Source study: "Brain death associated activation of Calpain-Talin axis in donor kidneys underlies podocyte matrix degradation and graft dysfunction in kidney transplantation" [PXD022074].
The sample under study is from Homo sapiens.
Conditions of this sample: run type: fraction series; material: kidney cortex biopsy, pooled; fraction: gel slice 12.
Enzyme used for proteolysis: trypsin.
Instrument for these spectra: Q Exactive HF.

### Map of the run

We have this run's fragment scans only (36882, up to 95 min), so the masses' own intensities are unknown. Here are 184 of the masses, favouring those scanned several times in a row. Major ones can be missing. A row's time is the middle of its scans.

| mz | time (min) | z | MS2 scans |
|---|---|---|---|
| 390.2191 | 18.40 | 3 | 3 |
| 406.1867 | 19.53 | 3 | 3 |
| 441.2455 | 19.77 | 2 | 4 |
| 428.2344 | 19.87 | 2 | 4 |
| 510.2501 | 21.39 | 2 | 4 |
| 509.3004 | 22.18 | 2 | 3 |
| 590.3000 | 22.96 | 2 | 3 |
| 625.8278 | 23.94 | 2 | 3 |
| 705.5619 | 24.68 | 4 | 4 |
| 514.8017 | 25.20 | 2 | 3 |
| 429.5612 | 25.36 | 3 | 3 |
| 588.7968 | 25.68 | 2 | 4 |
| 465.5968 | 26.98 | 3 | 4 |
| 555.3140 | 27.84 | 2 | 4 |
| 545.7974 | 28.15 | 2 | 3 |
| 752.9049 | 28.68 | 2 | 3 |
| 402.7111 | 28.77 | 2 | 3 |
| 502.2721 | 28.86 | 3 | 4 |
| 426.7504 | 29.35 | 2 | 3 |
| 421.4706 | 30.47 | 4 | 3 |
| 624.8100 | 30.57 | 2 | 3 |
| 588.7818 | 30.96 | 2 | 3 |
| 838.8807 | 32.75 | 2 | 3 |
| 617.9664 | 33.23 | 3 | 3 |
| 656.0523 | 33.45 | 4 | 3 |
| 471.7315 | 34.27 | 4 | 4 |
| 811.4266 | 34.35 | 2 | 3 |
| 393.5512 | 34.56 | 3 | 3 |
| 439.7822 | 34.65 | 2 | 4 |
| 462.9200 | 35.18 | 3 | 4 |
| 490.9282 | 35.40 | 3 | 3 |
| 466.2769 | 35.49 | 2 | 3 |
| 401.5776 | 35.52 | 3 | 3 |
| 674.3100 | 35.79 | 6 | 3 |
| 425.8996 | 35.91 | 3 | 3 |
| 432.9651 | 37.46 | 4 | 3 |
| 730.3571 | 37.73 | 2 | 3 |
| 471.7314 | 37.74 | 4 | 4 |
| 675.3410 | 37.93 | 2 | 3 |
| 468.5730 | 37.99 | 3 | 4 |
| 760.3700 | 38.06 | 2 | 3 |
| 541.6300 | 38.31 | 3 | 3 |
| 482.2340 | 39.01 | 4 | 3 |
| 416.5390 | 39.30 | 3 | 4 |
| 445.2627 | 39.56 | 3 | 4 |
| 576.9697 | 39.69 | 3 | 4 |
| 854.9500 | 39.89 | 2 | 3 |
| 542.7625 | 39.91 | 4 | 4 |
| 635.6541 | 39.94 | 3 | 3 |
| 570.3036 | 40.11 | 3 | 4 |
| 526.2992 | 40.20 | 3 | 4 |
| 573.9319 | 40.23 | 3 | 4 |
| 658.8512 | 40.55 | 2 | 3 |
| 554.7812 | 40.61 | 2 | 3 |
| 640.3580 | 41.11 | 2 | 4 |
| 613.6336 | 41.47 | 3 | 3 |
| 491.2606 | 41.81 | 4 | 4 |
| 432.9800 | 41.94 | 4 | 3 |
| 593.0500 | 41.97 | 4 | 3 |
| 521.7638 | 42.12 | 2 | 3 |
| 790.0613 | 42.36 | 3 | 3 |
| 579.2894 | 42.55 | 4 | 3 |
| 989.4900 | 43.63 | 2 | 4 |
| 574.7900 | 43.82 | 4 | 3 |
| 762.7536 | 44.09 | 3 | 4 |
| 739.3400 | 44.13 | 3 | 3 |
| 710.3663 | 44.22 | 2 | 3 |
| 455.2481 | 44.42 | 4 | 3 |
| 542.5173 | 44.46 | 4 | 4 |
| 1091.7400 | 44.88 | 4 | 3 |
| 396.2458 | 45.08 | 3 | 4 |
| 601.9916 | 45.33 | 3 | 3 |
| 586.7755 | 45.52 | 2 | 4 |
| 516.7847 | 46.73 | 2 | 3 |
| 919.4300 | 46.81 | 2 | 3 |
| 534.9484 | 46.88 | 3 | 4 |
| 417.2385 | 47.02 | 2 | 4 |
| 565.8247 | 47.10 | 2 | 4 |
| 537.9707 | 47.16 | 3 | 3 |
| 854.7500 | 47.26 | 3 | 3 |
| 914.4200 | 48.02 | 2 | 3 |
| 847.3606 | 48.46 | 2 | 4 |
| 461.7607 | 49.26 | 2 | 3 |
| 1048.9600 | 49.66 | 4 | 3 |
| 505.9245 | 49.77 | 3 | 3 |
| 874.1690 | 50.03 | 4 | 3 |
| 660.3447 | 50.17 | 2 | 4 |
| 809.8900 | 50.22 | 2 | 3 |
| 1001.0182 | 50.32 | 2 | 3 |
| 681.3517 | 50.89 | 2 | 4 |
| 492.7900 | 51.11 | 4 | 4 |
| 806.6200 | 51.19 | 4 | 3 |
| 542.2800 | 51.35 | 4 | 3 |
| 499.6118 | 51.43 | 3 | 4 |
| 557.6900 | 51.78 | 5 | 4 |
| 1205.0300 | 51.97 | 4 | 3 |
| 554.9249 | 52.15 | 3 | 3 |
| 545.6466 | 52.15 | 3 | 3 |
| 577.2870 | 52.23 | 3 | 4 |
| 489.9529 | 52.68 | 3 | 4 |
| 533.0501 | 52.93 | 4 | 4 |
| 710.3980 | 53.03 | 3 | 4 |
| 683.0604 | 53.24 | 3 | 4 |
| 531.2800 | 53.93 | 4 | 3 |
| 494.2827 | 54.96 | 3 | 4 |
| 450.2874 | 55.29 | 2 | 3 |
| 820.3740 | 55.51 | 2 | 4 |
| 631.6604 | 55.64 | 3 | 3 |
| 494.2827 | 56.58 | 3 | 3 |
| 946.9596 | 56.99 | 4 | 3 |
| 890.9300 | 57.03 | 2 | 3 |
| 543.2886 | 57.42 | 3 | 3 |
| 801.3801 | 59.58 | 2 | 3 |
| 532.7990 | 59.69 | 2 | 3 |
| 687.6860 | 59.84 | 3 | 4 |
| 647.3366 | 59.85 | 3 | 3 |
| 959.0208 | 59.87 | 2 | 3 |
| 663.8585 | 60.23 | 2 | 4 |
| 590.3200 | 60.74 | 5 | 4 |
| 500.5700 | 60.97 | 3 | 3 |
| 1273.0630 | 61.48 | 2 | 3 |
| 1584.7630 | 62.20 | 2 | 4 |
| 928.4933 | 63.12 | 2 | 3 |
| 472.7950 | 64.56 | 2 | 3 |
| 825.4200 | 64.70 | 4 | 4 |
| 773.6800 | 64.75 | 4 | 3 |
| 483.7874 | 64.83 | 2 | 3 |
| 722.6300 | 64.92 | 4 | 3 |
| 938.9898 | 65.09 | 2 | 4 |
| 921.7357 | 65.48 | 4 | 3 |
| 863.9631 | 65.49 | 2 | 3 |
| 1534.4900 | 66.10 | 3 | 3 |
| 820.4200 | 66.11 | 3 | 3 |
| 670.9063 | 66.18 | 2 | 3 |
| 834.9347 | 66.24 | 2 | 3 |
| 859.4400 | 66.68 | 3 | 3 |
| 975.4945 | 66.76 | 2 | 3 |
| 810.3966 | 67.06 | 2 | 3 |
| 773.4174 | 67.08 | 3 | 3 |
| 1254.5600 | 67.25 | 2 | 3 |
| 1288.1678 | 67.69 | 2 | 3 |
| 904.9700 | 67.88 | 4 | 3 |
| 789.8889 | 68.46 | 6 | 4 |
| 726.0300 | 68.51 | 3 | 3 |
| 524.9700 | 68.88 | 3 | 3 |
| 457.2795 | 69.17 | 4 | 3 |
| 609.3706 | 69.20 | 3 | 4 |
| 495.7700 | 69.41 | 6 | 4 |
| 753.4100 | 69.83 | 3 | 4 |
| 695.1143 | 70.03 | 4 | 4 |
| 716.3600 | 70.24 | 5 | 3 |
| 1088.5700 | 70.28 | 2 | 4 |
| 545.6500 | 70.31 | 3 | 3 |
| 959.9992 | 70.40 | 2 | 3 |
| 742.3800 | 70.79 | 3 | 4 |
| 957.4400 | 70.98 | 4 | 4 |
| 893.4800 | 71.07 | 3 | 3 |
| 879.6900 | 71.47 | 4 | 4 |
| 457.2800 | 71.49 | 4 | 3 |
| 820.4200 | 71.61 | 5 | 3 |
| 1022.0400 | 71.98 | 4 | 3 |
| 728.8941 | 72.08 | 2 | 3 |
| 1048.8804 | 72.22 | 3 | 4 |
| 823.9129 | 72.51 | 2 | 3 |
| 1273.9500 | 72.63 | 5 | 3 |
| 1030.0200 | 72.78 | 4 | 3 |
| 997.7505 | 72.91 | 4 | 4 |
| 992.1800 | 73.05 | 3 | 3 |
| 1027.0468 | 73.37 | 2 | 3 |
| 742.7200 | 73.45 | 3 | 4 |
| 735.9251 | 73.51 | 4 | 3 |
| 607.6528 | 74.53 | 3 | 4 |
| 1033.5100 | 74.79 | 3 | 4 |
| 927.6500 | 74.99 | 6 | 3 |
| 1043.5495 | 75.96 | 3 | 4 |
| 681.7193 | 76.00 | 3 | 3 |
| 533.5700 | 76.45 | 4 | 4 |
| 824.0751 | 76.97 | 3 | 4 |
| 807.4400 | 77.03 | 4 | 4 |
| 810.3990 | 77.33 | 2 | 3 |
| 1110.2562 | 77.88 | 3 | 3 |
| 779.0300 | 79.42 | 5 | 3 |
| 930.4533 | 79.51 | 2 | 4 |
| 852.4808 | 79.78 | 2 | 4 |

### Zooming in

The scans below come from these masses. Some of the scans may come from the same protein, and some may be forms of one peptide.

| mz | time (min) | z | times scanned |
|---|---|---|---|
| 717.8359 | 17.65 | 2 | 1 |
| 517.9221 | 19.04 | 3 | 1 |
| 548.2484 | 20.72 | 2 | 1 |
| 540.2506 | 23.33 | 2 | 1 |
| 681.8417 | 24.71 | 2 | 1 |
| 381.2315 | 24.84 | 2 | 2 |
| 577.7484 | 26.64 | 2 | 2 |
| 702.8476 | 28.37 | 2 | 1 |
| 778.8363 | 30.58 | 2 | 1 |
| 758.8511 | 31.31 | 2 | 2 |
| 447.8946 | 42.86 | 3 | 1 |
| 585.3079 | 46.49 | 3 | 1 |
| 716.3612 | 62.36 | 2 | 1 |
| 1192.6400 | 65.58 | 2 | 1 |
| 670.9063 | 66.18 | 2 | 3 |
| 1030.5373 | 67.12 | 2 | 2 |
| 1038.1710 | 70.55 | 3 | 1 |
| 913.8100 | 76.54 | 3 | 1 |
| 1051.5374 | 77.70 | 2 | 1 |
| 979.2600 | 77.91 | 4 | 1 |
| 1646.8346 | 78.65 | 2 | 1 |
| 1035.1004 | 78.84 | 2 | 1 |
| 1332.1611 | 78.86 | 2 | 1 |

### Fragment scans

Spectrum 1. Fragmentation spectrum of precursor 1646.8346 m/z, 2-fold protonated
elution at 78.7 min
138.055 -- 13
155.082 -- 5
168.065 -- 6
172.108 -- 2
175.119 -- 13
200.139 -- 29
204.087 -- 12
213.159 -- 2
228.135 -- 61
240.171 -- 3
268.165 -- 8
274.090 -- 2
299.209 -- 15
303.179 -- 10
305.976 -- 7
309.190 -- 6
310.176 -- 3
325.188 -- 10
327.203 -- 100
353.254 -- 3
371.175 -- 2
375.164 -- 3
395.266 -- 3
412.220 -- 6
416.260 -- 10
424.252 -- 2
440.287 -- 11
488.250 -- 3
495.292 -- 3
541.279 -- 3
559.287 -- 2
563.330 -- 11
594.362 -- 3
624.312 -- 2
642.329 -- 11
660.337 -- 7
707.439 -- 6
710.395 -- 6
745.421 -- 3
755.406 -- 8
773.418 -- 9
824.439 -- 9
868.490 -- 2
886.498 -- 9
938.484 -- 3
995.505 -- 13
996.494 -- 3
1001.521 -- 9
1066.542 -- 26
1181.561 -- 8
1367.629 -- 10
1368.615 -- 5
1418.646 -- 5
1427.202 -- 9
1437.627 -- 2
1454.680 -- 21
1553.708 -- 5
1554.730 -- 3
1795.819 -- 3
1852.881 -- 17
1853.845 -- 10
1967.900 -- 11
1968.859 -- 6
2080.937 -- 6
Best match: NLVLPGIGSFTIIDGNQVSGEDAGNNFFLQR 0.99
Fragment matches: {"175.119": "y1", "303.179": "y2", "416.260": "y3", "563.330": "y4", "710.395": "y5", "824.439": "y6", "938.484": "y7", "995.505": "y8", "1066.542": "y9", "1181.561": "y10", "1367.629": "y12", "1454.680": "y13", "1553.708": "y14", "1795.819": "y16", "1852.881": "y17", "1967.900": "y18", "2080.937": "y19", "1427.202": "y27(2+)", "228.135": "b2", "327.203": "b3", "440.287": "b4", "594.362": "b6", "707.439": "b7", "1437.627": "y13-NH3", "309.190": "b3-H2O", "310.176": "b3-NH3", "200.139": "a2", "299.209": "a3", "155.082": "internal-PG", "213.159": "internal-LV", "268.165": "internal-LPG", "325.188": "internal-PGIG", "412.220": "internal-PGIGS", "559.287": "internal-PGIGSF"}

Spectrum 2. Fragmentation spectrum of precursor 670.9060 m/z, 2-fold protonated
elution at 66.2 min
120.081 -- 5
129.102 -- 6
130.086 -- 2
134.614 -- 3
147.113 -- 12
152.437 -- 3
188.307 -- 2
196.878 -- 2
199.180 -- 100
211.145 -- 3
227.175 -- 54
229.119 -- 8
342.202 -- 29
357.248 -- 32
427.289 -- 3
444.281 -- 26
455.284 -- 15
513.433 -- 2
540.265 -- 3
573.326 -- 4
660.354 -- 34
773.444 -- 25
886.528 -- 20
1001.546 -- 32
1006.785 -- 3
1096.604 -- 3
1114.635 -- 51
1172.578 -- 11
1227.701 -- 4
Best match: IILDLISESPIK 0.99
Fragment matches: {"147.113": "y1", "357.248": "y3", "444.281": "y4", "573.326": "y5", "660.354": "y6", "773.444": "y7", "886.528": "y8", "1001.546": "y9", "1114.635": "y10", "1227.701": "y11", "227.175": "b2", "455.284": "b4", "129.102": "y1-H2O", "130.086": "y1-NH3", "1096.604": "y10-H2O", "199.180": "a2", "427.289": "a4", "211.145": "internal-PI", "229.119": "internal-LD", "342.202": "internal-ILD"}

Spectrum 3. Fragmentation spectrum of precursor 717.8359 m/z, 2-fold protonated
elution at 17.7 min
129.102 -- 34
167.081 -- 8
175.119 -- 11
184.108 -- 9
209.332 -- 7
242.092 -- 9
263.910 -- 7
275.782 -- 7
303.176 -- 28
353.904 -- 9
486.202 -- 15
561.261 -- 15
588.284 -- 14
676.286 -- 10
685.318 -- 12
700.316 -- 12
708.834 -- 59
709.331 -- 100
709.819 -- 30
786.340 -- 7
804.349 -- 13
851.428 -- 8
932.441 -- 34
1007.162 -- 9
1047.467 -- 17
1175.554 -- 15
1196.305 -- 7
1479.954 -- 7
Best match: QMKDKQDEEQR 0.99
Fragment matches: {"175.119": "y1", "303.176": "y2", "561.261": "y4", "676.286": "y5", "804.349": "y6", "932.441": "y7", "1047.467": "y8", "1175.554": "y9", "588.284": "y9(2+)", "786.340": "y6-H2O", "242.092": "b2-H2O", "486.202": "b4-NH3", "708.834": "p-H2O(2+)", "709.331": "p-H2O(2+) iso1"}

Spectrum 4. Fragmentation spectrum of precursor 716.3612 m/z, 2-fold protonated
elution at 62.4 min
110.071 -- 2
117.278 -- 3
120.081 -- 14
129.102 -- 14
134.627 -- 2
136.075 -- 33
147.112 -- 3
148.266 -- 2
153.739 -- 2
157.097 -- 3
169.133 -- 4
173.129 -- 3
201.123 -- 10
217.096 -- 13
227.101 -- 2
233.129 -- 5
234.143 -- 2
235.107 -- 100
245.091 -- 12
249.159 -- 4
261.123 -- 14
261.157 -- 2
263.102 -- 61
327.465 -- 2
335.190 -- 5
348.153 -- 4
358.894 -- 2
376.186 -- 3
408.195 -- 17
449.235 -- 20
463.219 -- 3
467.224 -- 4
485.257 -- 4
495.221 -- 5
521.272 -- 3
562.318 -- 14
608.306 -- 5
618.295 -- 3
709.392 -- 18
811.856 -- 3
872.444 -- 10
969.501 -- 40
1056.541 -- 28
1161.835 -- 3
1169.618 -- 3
Best match: none found

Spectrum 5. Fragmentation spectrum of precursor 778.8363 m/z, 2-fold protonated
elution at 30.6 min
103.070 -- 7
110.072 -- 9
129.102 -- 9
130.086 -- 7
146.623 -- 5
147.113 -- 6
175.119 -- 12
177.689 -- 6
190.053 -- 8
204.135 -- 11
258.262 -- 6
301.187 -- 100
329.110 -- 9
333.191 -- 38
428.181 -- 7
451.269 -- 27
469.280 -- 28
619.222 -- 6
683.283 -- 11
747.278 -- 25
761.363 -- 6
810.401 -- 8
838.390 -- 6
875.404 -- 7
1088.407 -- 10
Best match: [Acetyl]-M[Oxidation]EYHQPEDPAPGK 0.99
Fragment matches: {"147.113": "y1", "204.135": "y2", "301.187": "y3", "469.280": "y5", "810.401": "y8", "190.053": "b1", "619.222": "b4", "747.278": "b5", "1088.407": "b8", "129.102": "y1-H2O", "130.086": "y1-NH3", "683.283": "b5-CH4SO", "110.072": "immonium H"}

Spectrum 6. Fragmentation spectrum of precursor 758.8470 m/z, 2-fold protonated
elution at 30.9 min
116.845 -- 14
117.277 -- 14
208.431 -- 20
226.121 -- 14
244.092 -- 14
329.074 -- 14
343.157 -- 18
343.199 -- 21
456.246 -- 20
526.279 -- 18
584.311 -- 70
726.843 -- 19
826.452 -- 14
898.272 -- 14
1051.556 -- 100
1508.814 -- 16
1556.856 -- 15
Best match: AC[Carbamidomethyl]SM[Oxidation]PQELPQSPR 0.90
Fragment matches: {"584.311": "y5", "826.452": "y7", "1051.556": "y9", "526.279": "y9(2+)"}

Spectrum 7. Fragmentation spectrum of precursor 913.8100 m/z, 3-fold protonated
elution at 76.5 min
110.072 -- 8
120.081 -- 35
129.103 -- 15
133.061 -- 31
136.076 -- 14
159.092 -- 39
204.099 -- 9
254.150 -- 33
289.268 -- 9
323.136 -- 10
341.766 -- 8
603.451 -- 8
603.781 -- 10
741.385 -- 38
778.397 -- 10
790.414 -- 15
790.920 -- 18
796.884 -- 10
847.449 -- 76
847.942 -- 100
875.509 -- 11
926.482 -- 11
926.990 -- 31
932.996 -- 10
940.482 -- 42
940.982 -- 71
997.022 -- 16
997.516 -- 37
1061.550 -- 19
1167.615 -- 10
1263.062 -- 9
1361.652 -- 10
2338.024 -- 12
Best match: QSLLDMAQTWGEFRVVERTITMK 0.30
Fragment matches: {"926.990": "y15(2+)", "129.103": "y1-H2O", "120.081": "immonium F", "159.092": "immonium W"}

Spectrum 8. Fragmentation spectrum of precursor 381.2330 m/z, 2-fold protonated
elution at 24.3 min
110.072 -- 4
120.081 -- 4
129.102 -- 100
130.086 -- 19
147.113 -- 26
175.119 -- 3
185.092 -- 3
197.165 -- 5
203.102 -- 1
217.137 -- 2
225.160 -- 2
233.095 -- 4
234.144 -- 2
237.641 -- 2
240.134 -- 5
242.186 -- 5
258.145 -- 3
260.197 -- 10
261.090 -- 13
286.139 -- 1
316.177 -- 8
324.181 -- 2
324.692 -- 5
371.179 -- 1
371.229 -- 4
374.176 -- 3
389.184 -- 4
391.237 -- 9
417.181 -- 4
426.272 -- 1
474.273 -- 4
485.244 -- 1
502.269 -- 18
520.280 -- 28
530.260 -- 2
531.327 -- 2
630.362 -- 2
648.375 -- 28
Best match: VASLMLK 0.90
Fragment matches: {"147.113": "y1", "260.197": "y2", "391.237": "y3", "258.145": "b3", "371.229": "b4", "502.269": "b5", "129.102": "y1-H2O", "130.086": "y1-NH3", "242.186": "y2-H2O", "240.134": "b3-H2O", "474.273": "a5"}

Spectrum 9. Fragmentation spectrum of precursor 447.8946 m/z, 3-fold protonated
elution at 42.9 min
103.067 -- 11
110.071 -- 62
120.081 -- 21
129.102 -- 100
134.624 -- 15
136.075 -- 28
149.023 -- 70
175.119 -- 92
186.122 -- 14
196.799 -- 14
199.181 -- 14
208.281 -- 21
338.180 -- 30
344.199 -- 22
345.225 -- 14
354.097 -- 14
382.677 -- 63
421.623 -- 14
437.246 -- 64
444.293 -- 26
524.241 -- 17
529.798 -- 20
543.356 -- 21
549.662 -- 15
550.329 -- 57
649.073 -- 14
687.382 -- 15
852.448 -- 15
Best match: [Gln->pyro-Glu]-QGDGKWHLVYR 0.99
Fragment matches: {"175.119": "y1", "338.180": "y2", "437.246": "y3", "550.329": "y4", "687.382": "y5", "344.199": "y5(2+)", "529.798": "y8(2+)", "186.122": "internal-GK", "110.071": "immonium H", "136.075": "immonium Y"}

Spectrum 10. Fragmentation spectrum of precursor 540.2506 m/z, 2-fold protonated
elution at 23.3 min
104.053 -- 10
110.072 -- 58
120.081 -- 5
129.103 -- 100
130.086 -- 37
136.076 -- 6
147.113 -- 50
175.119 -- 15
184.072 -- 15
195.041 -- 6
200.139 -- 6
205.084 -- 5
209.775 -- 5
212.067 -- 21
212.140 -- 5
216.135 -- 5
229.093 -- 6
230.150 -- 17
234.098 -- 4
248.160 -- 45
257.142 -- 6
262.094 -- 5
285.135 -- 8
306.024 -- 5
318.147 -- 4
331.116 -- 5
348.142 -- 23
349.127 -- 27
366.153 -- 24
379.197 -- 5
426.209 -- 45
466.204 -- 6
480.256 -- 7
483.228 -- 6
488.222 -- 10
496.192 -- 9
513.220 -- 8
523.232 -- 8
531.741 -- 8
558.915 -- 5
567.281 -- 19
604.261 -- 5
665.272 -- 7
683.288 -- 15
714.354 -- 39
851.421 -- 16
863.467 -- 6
Best match: NNHFSTMTK 0.99
Fragment matches: {"147.113": "y1", "248.160": "y2", "379.197": "y3", "480.256": "y4", "567.281": "y5", "714.354": "y6", "851.421": "y7", "426.209": "y7(2+)", "483.228": "y8(2+)", "229.093": "b2", "366.153": "b3", "513.220": "b4", "129.103": "y1-H2O", "130.086": "y1-NH3", "230.150": "y2-H2O", "212.067": "b2-NH3", "348.142": "b3-H2O", "349.127": "b3-NH3", "496.192": "b4-NH3", "683.288": "b6-H2O", "531.741": "p-NH3(2+)", "257.142": "internal-HF-CO", "285.135": "internal-HF", "104.053": "immonium M", "110.072": "immonium H", "120.081": "immonium F"}

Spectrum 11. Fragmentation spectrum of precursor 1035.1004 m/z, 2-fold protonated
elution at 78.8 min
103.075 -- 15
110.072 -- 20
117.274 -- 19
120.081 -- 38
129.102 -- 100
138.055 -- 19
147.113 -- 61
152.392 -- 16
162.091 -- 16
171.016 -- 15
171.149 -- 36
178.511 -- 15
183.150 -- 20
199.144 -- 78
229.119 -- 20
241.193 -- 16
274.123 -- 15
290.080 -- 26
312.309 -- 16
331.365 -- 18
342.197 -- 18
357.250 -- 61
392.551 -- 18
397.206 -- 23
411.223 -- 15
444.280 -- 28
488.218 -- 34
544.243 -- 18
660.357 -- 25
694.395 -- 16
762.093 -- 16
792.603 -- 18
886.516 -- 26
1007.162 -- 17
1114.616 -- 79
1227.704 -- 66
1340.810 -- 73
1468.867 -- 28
Against scan 2, the neutral mass is about 728.39 Da heavier. Recurring here: scan 2's y1, y3, y4, y6, y8, y10 and y11.
Best match: VVEC[Carbamidomethyl]IKIILDLISESPIK 0.99
Fragment matches: {"147.113": "y1", "357.250": "y3", "444.280": "y4", "660.357": "y6", "886.516": "y8", "1114.616": "y10", "1227.704": "y11", "1340.810": "y12", "199.144": "b2", "488.218": "b4", "129.102": "y1-H2O", "171.149": "a2", "229.119": "internal-VE", "274.123": "internal-C[Carbamidomethyl]I", "290.080": "internal-EC[Carbamidomethyl]"}

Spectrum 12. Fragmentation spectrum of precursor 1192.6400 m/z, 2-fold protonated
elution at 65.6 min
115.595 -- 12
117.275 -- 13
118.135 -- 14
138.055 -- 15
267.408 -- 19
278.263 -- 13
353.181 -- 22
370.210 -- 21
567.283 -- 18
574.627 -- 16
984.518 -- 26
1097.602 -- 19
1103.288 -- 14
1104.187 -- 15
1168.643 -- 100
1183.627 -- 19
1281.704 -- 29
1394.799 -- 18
Best match: QLQVDQDYLIALSLQQQQPR 0.90
Fragment matches: {"984.518": "y8", "1097.602": "y9", "1168.643": "y10", "1281.704": "y11", "1394.799": "y12", "370.210": "b3", "353.181": "b3-NH3", "567.283": "b5-NH3", "1183.627": "p-H2O(2+)"}

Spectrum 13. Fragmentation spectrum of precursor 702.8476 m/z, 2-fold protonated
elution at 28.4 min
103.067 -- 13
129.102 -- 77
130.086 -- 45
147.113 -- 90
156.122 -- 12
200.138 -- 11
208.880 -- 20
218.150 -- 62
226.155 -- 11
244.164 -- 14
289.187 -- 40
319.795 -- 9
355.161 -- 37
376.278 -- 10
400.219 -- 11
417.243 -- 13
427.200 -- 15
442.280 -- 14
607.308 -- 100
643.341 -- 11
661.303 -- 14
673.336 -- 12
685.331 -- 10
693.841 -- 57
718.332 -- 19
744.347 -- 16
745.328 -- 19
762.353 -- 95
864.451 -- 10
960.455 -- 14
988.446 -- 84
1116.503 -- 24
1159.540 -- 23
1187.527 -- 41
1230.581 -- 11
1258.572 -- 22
Best match: [Acetyl]-NNRFSTPEQAAK 0.85
Fragment matches: {"147.113": "y1", "218.150": "y2", "289.187": "y3", "417.243": "y4", "643.341": "y6", "427.200": "b3", "661.303": "b5", "762.353": "b6", "988.446": "b8", "1116.503": "b9", "1187.527": "b10", "1258.572": "b11", "129.102": "y1-H2O", "130.086": "y1-NH3", "200.138": "y2-H2O", "400.219": "y4-NH3", "744.347": "b6-H2O", "745.328": "b6-NH3", "960.455": "a8", "1159.540": "a10", "1230.581": "a11", "693.841": "p-H2O(2+)", "355.161": "internal-PEQ"}

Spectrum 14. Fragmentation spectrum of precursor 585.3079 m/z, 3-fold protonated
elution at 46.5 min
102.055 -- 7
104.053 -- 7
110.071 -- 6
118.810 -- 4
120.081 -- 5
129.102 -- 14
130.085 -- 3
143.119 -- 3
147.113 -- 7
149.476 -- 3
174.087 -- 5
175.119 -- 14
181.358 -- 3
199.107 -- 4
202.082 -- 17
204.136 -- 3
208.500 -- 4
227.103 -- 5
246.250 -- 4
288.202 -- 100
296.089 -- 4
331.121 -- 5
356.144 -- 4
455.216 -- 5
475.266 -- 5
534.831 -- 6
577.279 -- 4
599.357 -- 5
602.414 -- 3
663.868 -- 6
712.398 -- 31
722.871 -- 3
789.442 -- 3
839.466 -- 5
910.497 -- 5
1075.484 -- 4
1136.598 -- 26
Best match: NSEPEEVIPSRLDIR 0.99
Fragment matches: {"175.119": "y1", "288.202": "y2", "534.831": "y9(2+)", "599.357": "y10(2+)", "663.868": "y11(2+)", "712.398": "y12(2+)", "475.266": "y12(3+)", "202.082": "b2", "331.121": "b3", "839.466": "y7-NH3", "174.087": "a2", "199.107": "internal-EP-CO", "227.103": "internal-EP", "356.144": "internal-EPE", "455.216": "internal-PEEV", "102.055": "immonium E"}

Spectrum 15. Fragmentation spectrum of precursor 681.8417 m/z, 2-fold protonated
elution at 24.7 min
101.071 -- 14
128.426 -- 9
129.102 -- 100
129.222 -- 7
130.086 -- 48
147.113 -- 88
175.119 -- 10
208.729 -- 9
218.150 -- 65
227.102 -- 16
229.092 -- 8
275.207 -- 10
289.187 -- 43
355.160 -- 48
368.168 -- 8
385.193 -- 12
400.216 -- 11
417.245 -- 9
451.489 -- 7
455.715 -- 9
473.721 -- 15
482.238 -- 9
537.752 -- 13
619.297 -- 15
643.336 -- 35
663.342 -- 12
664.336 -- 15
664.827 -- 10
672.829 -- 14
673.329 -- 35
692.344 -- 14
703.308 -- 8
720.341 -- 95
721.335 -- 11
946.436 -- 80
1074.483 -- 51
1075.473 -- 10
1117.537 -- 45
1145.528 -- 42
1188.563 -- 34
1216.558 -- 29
Compared with scan 13, the neutral mass is about 42.01 Da lighter. The peaks in common include scan 13's y1, y2, y3, y4 and y6. Moved by the same mass: scan 13's b3 to 385.193, b5 to 619.297, b6 to 720.341, b8 to 946.436, b9 to 1074.483.
Best match: NNRFSTPEQAAK 0.99
Fragment matches: {"147.113": "y1", "218.150": "y2", "289.187": "y3", "417.245": "y4", "643.336": "y6", "229.092": "b2", "385.193": "b3", "619.297": "b5", "720.341": "b6", "946.436": "b8", "473.721": "b8(2+)", "1074.483": "b9", "537.752": "b9(2+)", "1145.528": "b10", "1216.558": "b11", "129.102": "y1-H2O", "130.086": "y1-NH3", "400.216": "y4-NH3", "368.168": "b3-NH3", "703.308": "b6-NH3", "692.344": "a6", "1117.537": "a10", "672.829": "p-H2O(2+)", "673.329": "p-NH3(2+)", "227.102": "internal-PE", "355.160": "internal-PEQ", "101.071": "immonium Q"}

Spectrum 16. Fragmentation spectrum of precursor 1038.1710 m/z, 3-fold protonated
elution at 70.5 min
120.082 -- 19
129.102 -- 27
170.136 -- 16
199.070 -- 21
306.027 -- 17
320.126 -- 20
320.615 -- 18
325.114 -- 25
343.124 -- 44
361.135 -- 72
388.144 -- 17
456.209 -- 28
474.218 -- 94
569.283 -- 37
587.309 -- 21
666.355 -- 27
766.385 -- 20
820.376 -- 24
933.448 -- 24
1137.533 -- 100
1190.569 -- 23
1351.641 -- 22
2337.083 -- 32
Best match: [Acetyl]-SSSGLLEWESKSDALETLGFLNHYQMK 0.40
Fragment matches: {"569.283": "y4", "820.376": "y6", "933.448": "y7", "1137.533": "y9", "361.135": "b4", "474.218": "b5", "587.309": "b6", "129.102": "y1-H2O", "1190.569": "y20-NH3(2+)", "199.070": "b2-H2O", "343.124": "b4-H2O", "456.209": "b5-H2O", "120.082": "immonium F"}

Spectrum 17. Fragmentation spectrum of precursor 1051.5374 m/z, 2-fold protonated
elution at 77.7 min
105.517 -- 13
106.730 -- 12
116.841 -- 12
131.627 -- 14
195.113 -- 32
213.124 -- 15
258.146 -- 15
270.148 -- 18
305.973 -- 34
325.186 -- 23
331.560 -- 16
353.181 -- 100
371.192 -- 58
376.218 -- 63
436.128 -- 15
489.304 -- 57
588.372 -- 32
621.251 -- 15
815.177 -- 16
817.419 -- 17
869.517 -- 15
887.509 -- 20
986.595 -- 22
Best match: [Acetyl]-LGGTIDDC[Carbamidomethyl]ELVEGLVLTQK 0.40
Fragment matches: {"376.218": "y3", "489.304": "y4", "588.372": "y5", "887.509": "y8", "986.595": "y9", "213.124": "b2", "270.148": "b3", "371.192": "b4", "258.146": "y2-NH3", "869.517": "y8-H2O", "195.113": "b2-H2O", "353.181": "b4-H2O"}

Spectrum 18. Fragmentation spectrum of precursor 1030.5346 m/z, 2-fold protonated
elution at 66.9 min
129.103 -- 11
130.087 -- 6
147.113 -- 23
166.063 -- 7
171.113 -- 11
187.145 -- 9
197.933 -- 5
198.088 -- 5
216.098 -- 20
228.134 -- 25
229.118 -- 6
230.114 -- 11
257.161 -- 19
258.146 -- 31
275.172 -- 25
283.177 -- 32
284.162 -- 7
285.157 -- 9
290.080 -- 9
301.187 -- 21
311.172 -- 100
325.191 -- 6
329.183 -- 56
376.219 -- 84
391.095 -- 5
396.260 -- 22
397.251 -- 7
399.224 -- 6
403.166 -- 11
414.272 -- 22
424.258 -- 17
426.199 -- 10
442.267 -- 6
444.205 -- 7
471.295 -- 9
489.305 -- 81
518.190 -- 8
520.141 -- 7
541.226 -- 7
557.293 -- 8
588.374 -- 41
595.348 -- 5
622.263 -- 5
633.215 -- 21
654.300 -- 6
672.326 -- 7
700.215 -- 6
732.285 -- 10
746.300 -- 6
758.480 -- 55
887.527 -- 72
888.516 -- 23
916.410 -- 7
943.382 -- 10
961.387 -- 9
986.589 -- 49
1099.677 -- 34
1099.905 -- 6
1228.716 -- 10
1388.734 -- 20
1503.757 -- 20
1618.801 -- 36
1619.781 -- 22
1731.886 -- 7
Best match: LGGTIDDC[Carbamidomethyl]ELVEGLVLTQK 0.99
Fragment matches: {"147.113": "y1", "275.172": "y2", "376.219": "y3", "489.305": "y4", "588.374": "y5", "758.480": "y7", "887.527": "y8", "986.589": "y9", "1099.677": "y10", "1228.716": "y11", "1388.734": "y12", "1503.757": "y13", "1618.801": "y14", "1731.886": "y15", "171.113": "b2", "228.134": "b3", "329.183": "b4", "442.267": "b5", "557.293": "b6", "672.326": "b7", "961.387": "b9", "129.103": "y1-H2O", "130.087": "y1-NH3", "257.161": "y2-H2O", "258.146": "y2-NH3", "471.295": "y4-H2O", "311.172": "b4-H2O", "424.258": "b5-H2O", "943.382": "b9-H2O", "301.187": "a4", "414.272": "a5", "198.088": "internal-GGT-H2O", "216.098": "internal-GGT", "229.118": "internal-ID", "230.114": "internal-TQ", "290.080": "internal-C[Carbamidomethyl]E", "391.095": "internal-DDC[Carbamidomethyl]", "399.224": "internal-LVEG", "403.166": "internal-C[Carbamidomethyl]EL", "518.190": "internal-DC[Carbamidomethyl]EL"}

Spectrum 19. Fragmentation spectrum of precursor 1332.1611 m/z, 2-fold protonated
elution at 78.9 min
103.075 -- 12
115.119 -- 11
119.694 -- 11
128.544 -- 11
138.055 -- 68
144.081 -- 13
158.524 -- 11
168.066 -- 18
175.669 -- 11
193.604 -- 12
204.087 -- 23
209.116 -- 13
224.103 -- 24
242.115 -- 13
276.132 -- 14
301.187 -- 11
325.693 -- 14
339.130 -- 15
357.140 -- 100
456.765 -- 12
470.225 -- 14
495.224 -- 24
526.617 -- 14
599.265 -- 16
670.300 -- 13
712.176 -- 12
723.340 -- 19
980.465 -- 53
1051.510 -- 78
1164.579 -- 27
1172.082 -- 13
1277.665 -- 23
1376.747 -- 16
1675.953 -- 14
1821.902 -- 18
Best match: [Acetyl]-AQDIEAGDGTTSVVIIAGSLLDSC[Carbamidomethyl]TK 0.40
Fragment matches: {"495.224": "y4", "723.340": "y6", "980.465": "y9", "1051.510": "y10", "1164.579": "y11", "1277.665": "y12", "1376.747": "y13", "242.115": "b2", "357.140": "b3", "470.225": "b4", "599.265": "b5", "670.300": "b6", "224.103": "b2-H2O", "339.130": "b3-H2O"}

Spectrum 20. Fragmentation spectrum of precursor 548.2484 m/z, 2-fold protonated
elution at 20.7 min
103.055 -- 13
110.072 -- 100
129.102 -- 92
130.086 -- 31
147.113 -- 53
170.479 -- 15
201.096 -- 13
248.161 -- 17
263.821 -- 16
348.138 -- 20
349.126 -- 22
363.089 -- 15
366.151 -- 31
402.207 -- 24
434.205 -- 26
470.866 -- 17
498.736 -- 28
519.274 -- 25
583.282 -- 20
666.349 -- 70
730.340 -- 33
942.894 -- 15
Compared with scan 10, this peptide measures about 16.00 Da heavier. The peaks in common include that scan's b3, y1 and y2. Moved by the same mass, divided by the ion's charge: scan 10's y5 to 583.282, y6 to 730.340, y7(2+) to 434.205.
Best match: NNHFSTM[Oxidation]TK 0.99
Fragment matches: {"147.113": "y1", "248.161": "y2", "583.282": "y5", "730.340": "y6", "434.205": "y7(2+)", "366.151": "b3", "129.102": "y1-H2O", "130.086": "y1-NH3", "519.274": "y5-CH4SO", "666.349": "y6-CH4SO", "402.207": "y7-CH4SO(2+)", "348.138": "b3-H2O", "349.126": "b3-NH3", "201.096": "a2", "110.072": "immonium H"}

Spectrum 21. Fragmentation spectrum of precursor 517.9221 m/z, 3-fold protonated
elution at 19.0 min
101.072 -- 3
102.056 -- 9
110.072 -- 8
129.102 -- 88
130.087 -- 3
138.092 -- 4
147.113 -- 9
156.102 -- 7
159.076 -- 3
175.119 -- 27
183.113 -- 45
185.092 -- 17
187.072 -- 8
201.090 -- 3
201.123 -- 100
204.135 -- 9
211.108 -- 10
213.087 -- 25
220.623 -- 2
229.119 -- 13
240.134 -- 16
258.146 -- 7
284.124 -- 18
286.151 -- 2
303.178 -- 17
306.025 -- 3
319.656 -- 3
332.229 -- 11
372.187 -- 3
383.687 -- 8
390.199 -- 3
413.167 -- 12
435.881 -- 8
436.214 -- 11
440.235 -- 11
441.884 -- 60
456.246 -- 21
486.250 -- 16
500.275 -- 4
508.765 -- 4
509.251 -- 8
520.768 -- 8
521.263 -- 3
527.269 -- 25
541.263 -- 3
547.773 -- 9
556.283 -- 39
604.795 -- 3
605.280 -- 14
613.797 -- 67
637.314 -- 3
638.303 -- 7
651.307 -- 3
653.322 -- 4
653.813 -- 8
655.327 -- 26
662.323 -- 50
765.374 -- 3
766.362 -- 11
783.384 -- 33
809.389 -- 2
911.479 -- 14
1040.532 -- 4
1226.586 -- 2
Best match: EVPDAEKQQSHQR 0.99
Fragment matches: {"175.119": "y1", "303.178": "y2", "440.235": "y3", "220.623": "y3(2+)", "527.269": "y4", "655.327": "y5", "783.384": "y6", "911.479": "y7", "456.246": "y7(2+)", "1040.532": "y8", "520.768": "y8(2+)", "556.283": "y9(2+)", "1226.586": "y10", "613.797": "y10(2+)", "662.323": "y11(2+)", "441.884": "y11(3+)", "229.119": "b2", "286.151": "y2-NH3", "637.314": "y5-H2O", "638.303": "y5-NH3", "319.656": "y5-NH3(2+)", "765.374": "y6-H2O", "766.362": "y6-NH3", "383.687": "y6-NH3(2+)", "547.773": "y9-NH3(2+)", "604.795": "y10-H2O(2+)", "605.280": "y10-NH3(2+)", "653.322": "y11-H2O(2+)", "653.813": "y11-NH3(2+)", "211.108": "b2-H2O", "102.056": "a1", "201.123": "a2", "159.076": "internal-DA-CO", "185.092": "internal-PD-CO", "187.072": "internal-DA", "213.087": "internal-PD", "240.134": "internal-EK-H2O", "258.146": "internal-EK", "284.124": "internal-PDA", "413.167": "internal-PDAE", "541.263": "internal-PDAEK", "101.072": "immonium Q", "110.072": "immonium H"}

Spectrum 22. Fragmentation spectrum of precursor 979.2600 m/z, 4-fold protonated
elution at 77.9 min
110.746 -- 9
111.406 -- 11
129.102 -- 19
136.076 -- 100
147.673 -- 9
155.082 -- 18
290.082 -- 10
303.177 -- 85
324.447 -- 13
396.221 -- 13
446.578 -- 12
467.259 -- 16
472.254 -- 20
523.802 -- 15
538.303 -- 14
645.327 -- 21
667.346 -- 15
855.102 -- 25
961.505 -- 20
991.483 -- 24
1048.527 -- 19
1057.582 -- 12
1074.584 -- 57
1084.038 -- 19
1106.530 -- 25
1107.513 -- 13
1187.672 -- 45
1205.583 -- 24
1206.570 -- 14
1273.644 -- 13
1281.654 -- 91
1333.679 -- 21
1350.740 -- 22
Best match: QVEHPLLSGLLYPGLQALDEEYLKVDAQFGGIDQR via the M+2 peak 0.90
Fragment matches: {"303.177": "y2", "645.327": "y6", "991.483": "y9", "1106.530": "y10", "1205.583": "y11", "1333.679": "y12", "667.346": "y12(2+)", "1048.527": "y18(2+)", "1084.038": "y19(2+)", "1281.654": "y23(2+)", "961.505": "b9", "1074.584": "b10", "1187.672": "b11", "1350.740": "b12", "472.254": "b9-H2O(2+)", "1057.582": "b10-NH3", "155.082": "internal-PG", "396.221": "internal-PGLQ", "467.259": "internal-PGLQA", "136.076": "immonium Y"}

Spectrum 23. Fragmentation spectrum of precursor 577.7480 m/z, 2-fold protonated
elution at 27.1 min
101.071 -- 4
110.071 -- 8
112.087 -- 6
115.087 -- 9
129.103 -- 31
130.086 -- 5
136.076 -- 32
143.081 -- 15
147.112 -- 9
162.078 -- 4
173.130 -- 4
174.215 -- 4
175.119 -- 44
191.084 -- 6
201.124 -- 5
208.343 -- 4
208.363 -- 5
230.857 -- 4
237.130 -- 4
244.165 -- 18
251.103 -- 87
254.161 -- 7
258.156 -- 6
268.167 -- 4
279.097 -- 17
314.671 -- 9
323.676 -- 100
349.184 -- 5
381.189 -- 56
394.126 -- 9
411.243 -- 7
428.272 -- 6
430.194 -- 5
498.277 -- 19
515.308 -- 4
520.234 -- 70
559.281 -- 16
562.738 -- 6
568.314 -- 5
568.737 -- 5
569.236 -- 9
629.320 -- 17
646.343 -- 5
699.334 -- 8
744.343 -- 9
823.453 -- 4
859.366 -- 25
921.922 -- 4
Best match: DYDDMSPRR 0.99
Fragment matches: {"175.119": "y1", "428.272": "y3", "515.308": "y4", "258.156": "y4(2+)", "646.343": "y5", "323.676": "y5(2+)", "381.189": "y6(2+)", "520.234": "y8(2+)", "279.097": "b2", "394.126": "b3", "411.243": "y3-NH3", "498.277": "y4-NH3", "629.320": "y5-NH3", "314.671": "y5-H2O(2+)", "744.343": "y6-NH3", "859.366": "y7-NH3", "251.103": "a2", "568.737": "p-H2O(2+)", "569.236": "p-NH3(2+)", "254.161": "internal-PR", "112.087": "immonium R-NH3", "136.076": "immonium Y"}

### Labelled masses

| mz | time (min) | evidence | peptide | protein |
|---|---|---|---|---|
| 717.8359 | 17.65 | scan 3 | QMKDKQDEEQR | CALR |
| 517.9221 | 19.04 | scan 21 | EVPDAEKQQSHQR | IFIT3 |
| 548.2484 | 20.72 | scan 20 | NNHFSTM[Oxidation]TK | MINDY1 (or a close relative) |
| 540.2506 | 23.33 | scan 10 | NNHFSTMTK | MINDY1 (or a close relative) |
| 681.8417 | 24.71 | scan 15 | NNRFSTPEQAAK | HNRNPL |
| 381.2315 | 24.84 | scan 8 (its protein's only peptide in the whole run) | VASLMLK | ARSH (rests on one peptide) |
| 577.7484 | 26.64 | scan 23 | DYDDMSPRR | HNRNPK |
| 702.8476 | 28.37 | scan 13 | [Acetyl]-NNRFSTPEQAAK | HNRNPL |
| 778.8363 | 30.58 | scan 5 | [Acetyl]-M[Oxidation]EYHQPEDPAPGK | MINDY1 |
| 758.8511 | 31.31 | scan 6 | AC[Carbamidomethyl]SM[Oxidation]PQELPQSPR | MINDY1 |
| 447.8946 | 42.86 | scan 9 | [Gln->pyro-Glu]-QGDGKWHLVYR | CPNE1 |
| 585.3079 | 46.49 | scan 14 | NSEPEEVIPSRLDIR | YARS1 |
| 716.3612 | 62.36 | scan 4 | unknown | - |
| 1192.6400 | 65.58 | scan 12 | QLQVDQDYLIALSLQQQQPR | MINDY1 |
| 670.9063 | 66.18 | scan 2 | IILDLISESPIK | HNRNPK |
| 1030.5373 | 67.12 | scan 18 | LGGTIDDC[Carbamidomethyl]ELVEGLVLTQK | CCT4 |
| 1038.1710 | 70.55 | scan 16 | [Acetyl]-SSSGLLEWESKSDALETLGFLNHYQMK (only a guess) | HNRNPL, if the peptide is right |
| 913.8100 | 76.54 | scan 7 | QSLLDMAQTWGEFRVVERTITMK (only a guess) | - |
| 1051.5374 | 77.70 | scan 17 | [Acetyl]-LGGTIDDC[Carbamidomethyl]ELVEGLVLTQK (only a guess) | CCT4, if the peptide is right |
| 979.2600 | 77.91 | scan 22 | QVEHPLLSGLLYPGLQALDEEYLKVDAQFGGIDQR via the M+2 peak | YARS1 |
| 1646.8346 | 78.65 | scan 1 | NLVLPGIGSFTIIDGNQVSGEDAGNNFFLQR | NAE1 |
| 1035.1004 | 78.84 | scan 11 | VVEC[Carbamidomethyl]IKIILDLISESPIK | HNRNPK |
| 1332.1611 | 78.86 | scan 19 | [Acetyl]-AQDIEAGDGTTSVVIIAGSLLDSC[Carbamidomethyl]TK (only a guess) | CCT4, if the peptide is right |

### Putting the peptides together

- Scans 2, 11 and 23: 3 peptides of Heterogeneous nuclear ribonucleoprotein K (HNRNPK, P61978). These scans cover residues 202-219 and 279-287 of its 463 residues.
- Scans 5, 6, 10, 12 and 20: 4 peptides of Ubiquitin carboxyl-terminal hydrolase MINDY-1 (MINDY1, Q8N5J2). These scans cover residues 1-13, 93-105, 317-325 and 386-405 of its 469 residues. 1 of the peptides could also come from a close relative.
- Scans 14 and 22: 2 peptides of Tyrosine--tRNA ligase, cytoplasmic (YARS1, P54577). These scans cover residues 155-189 and 357-371 of its 528 residues.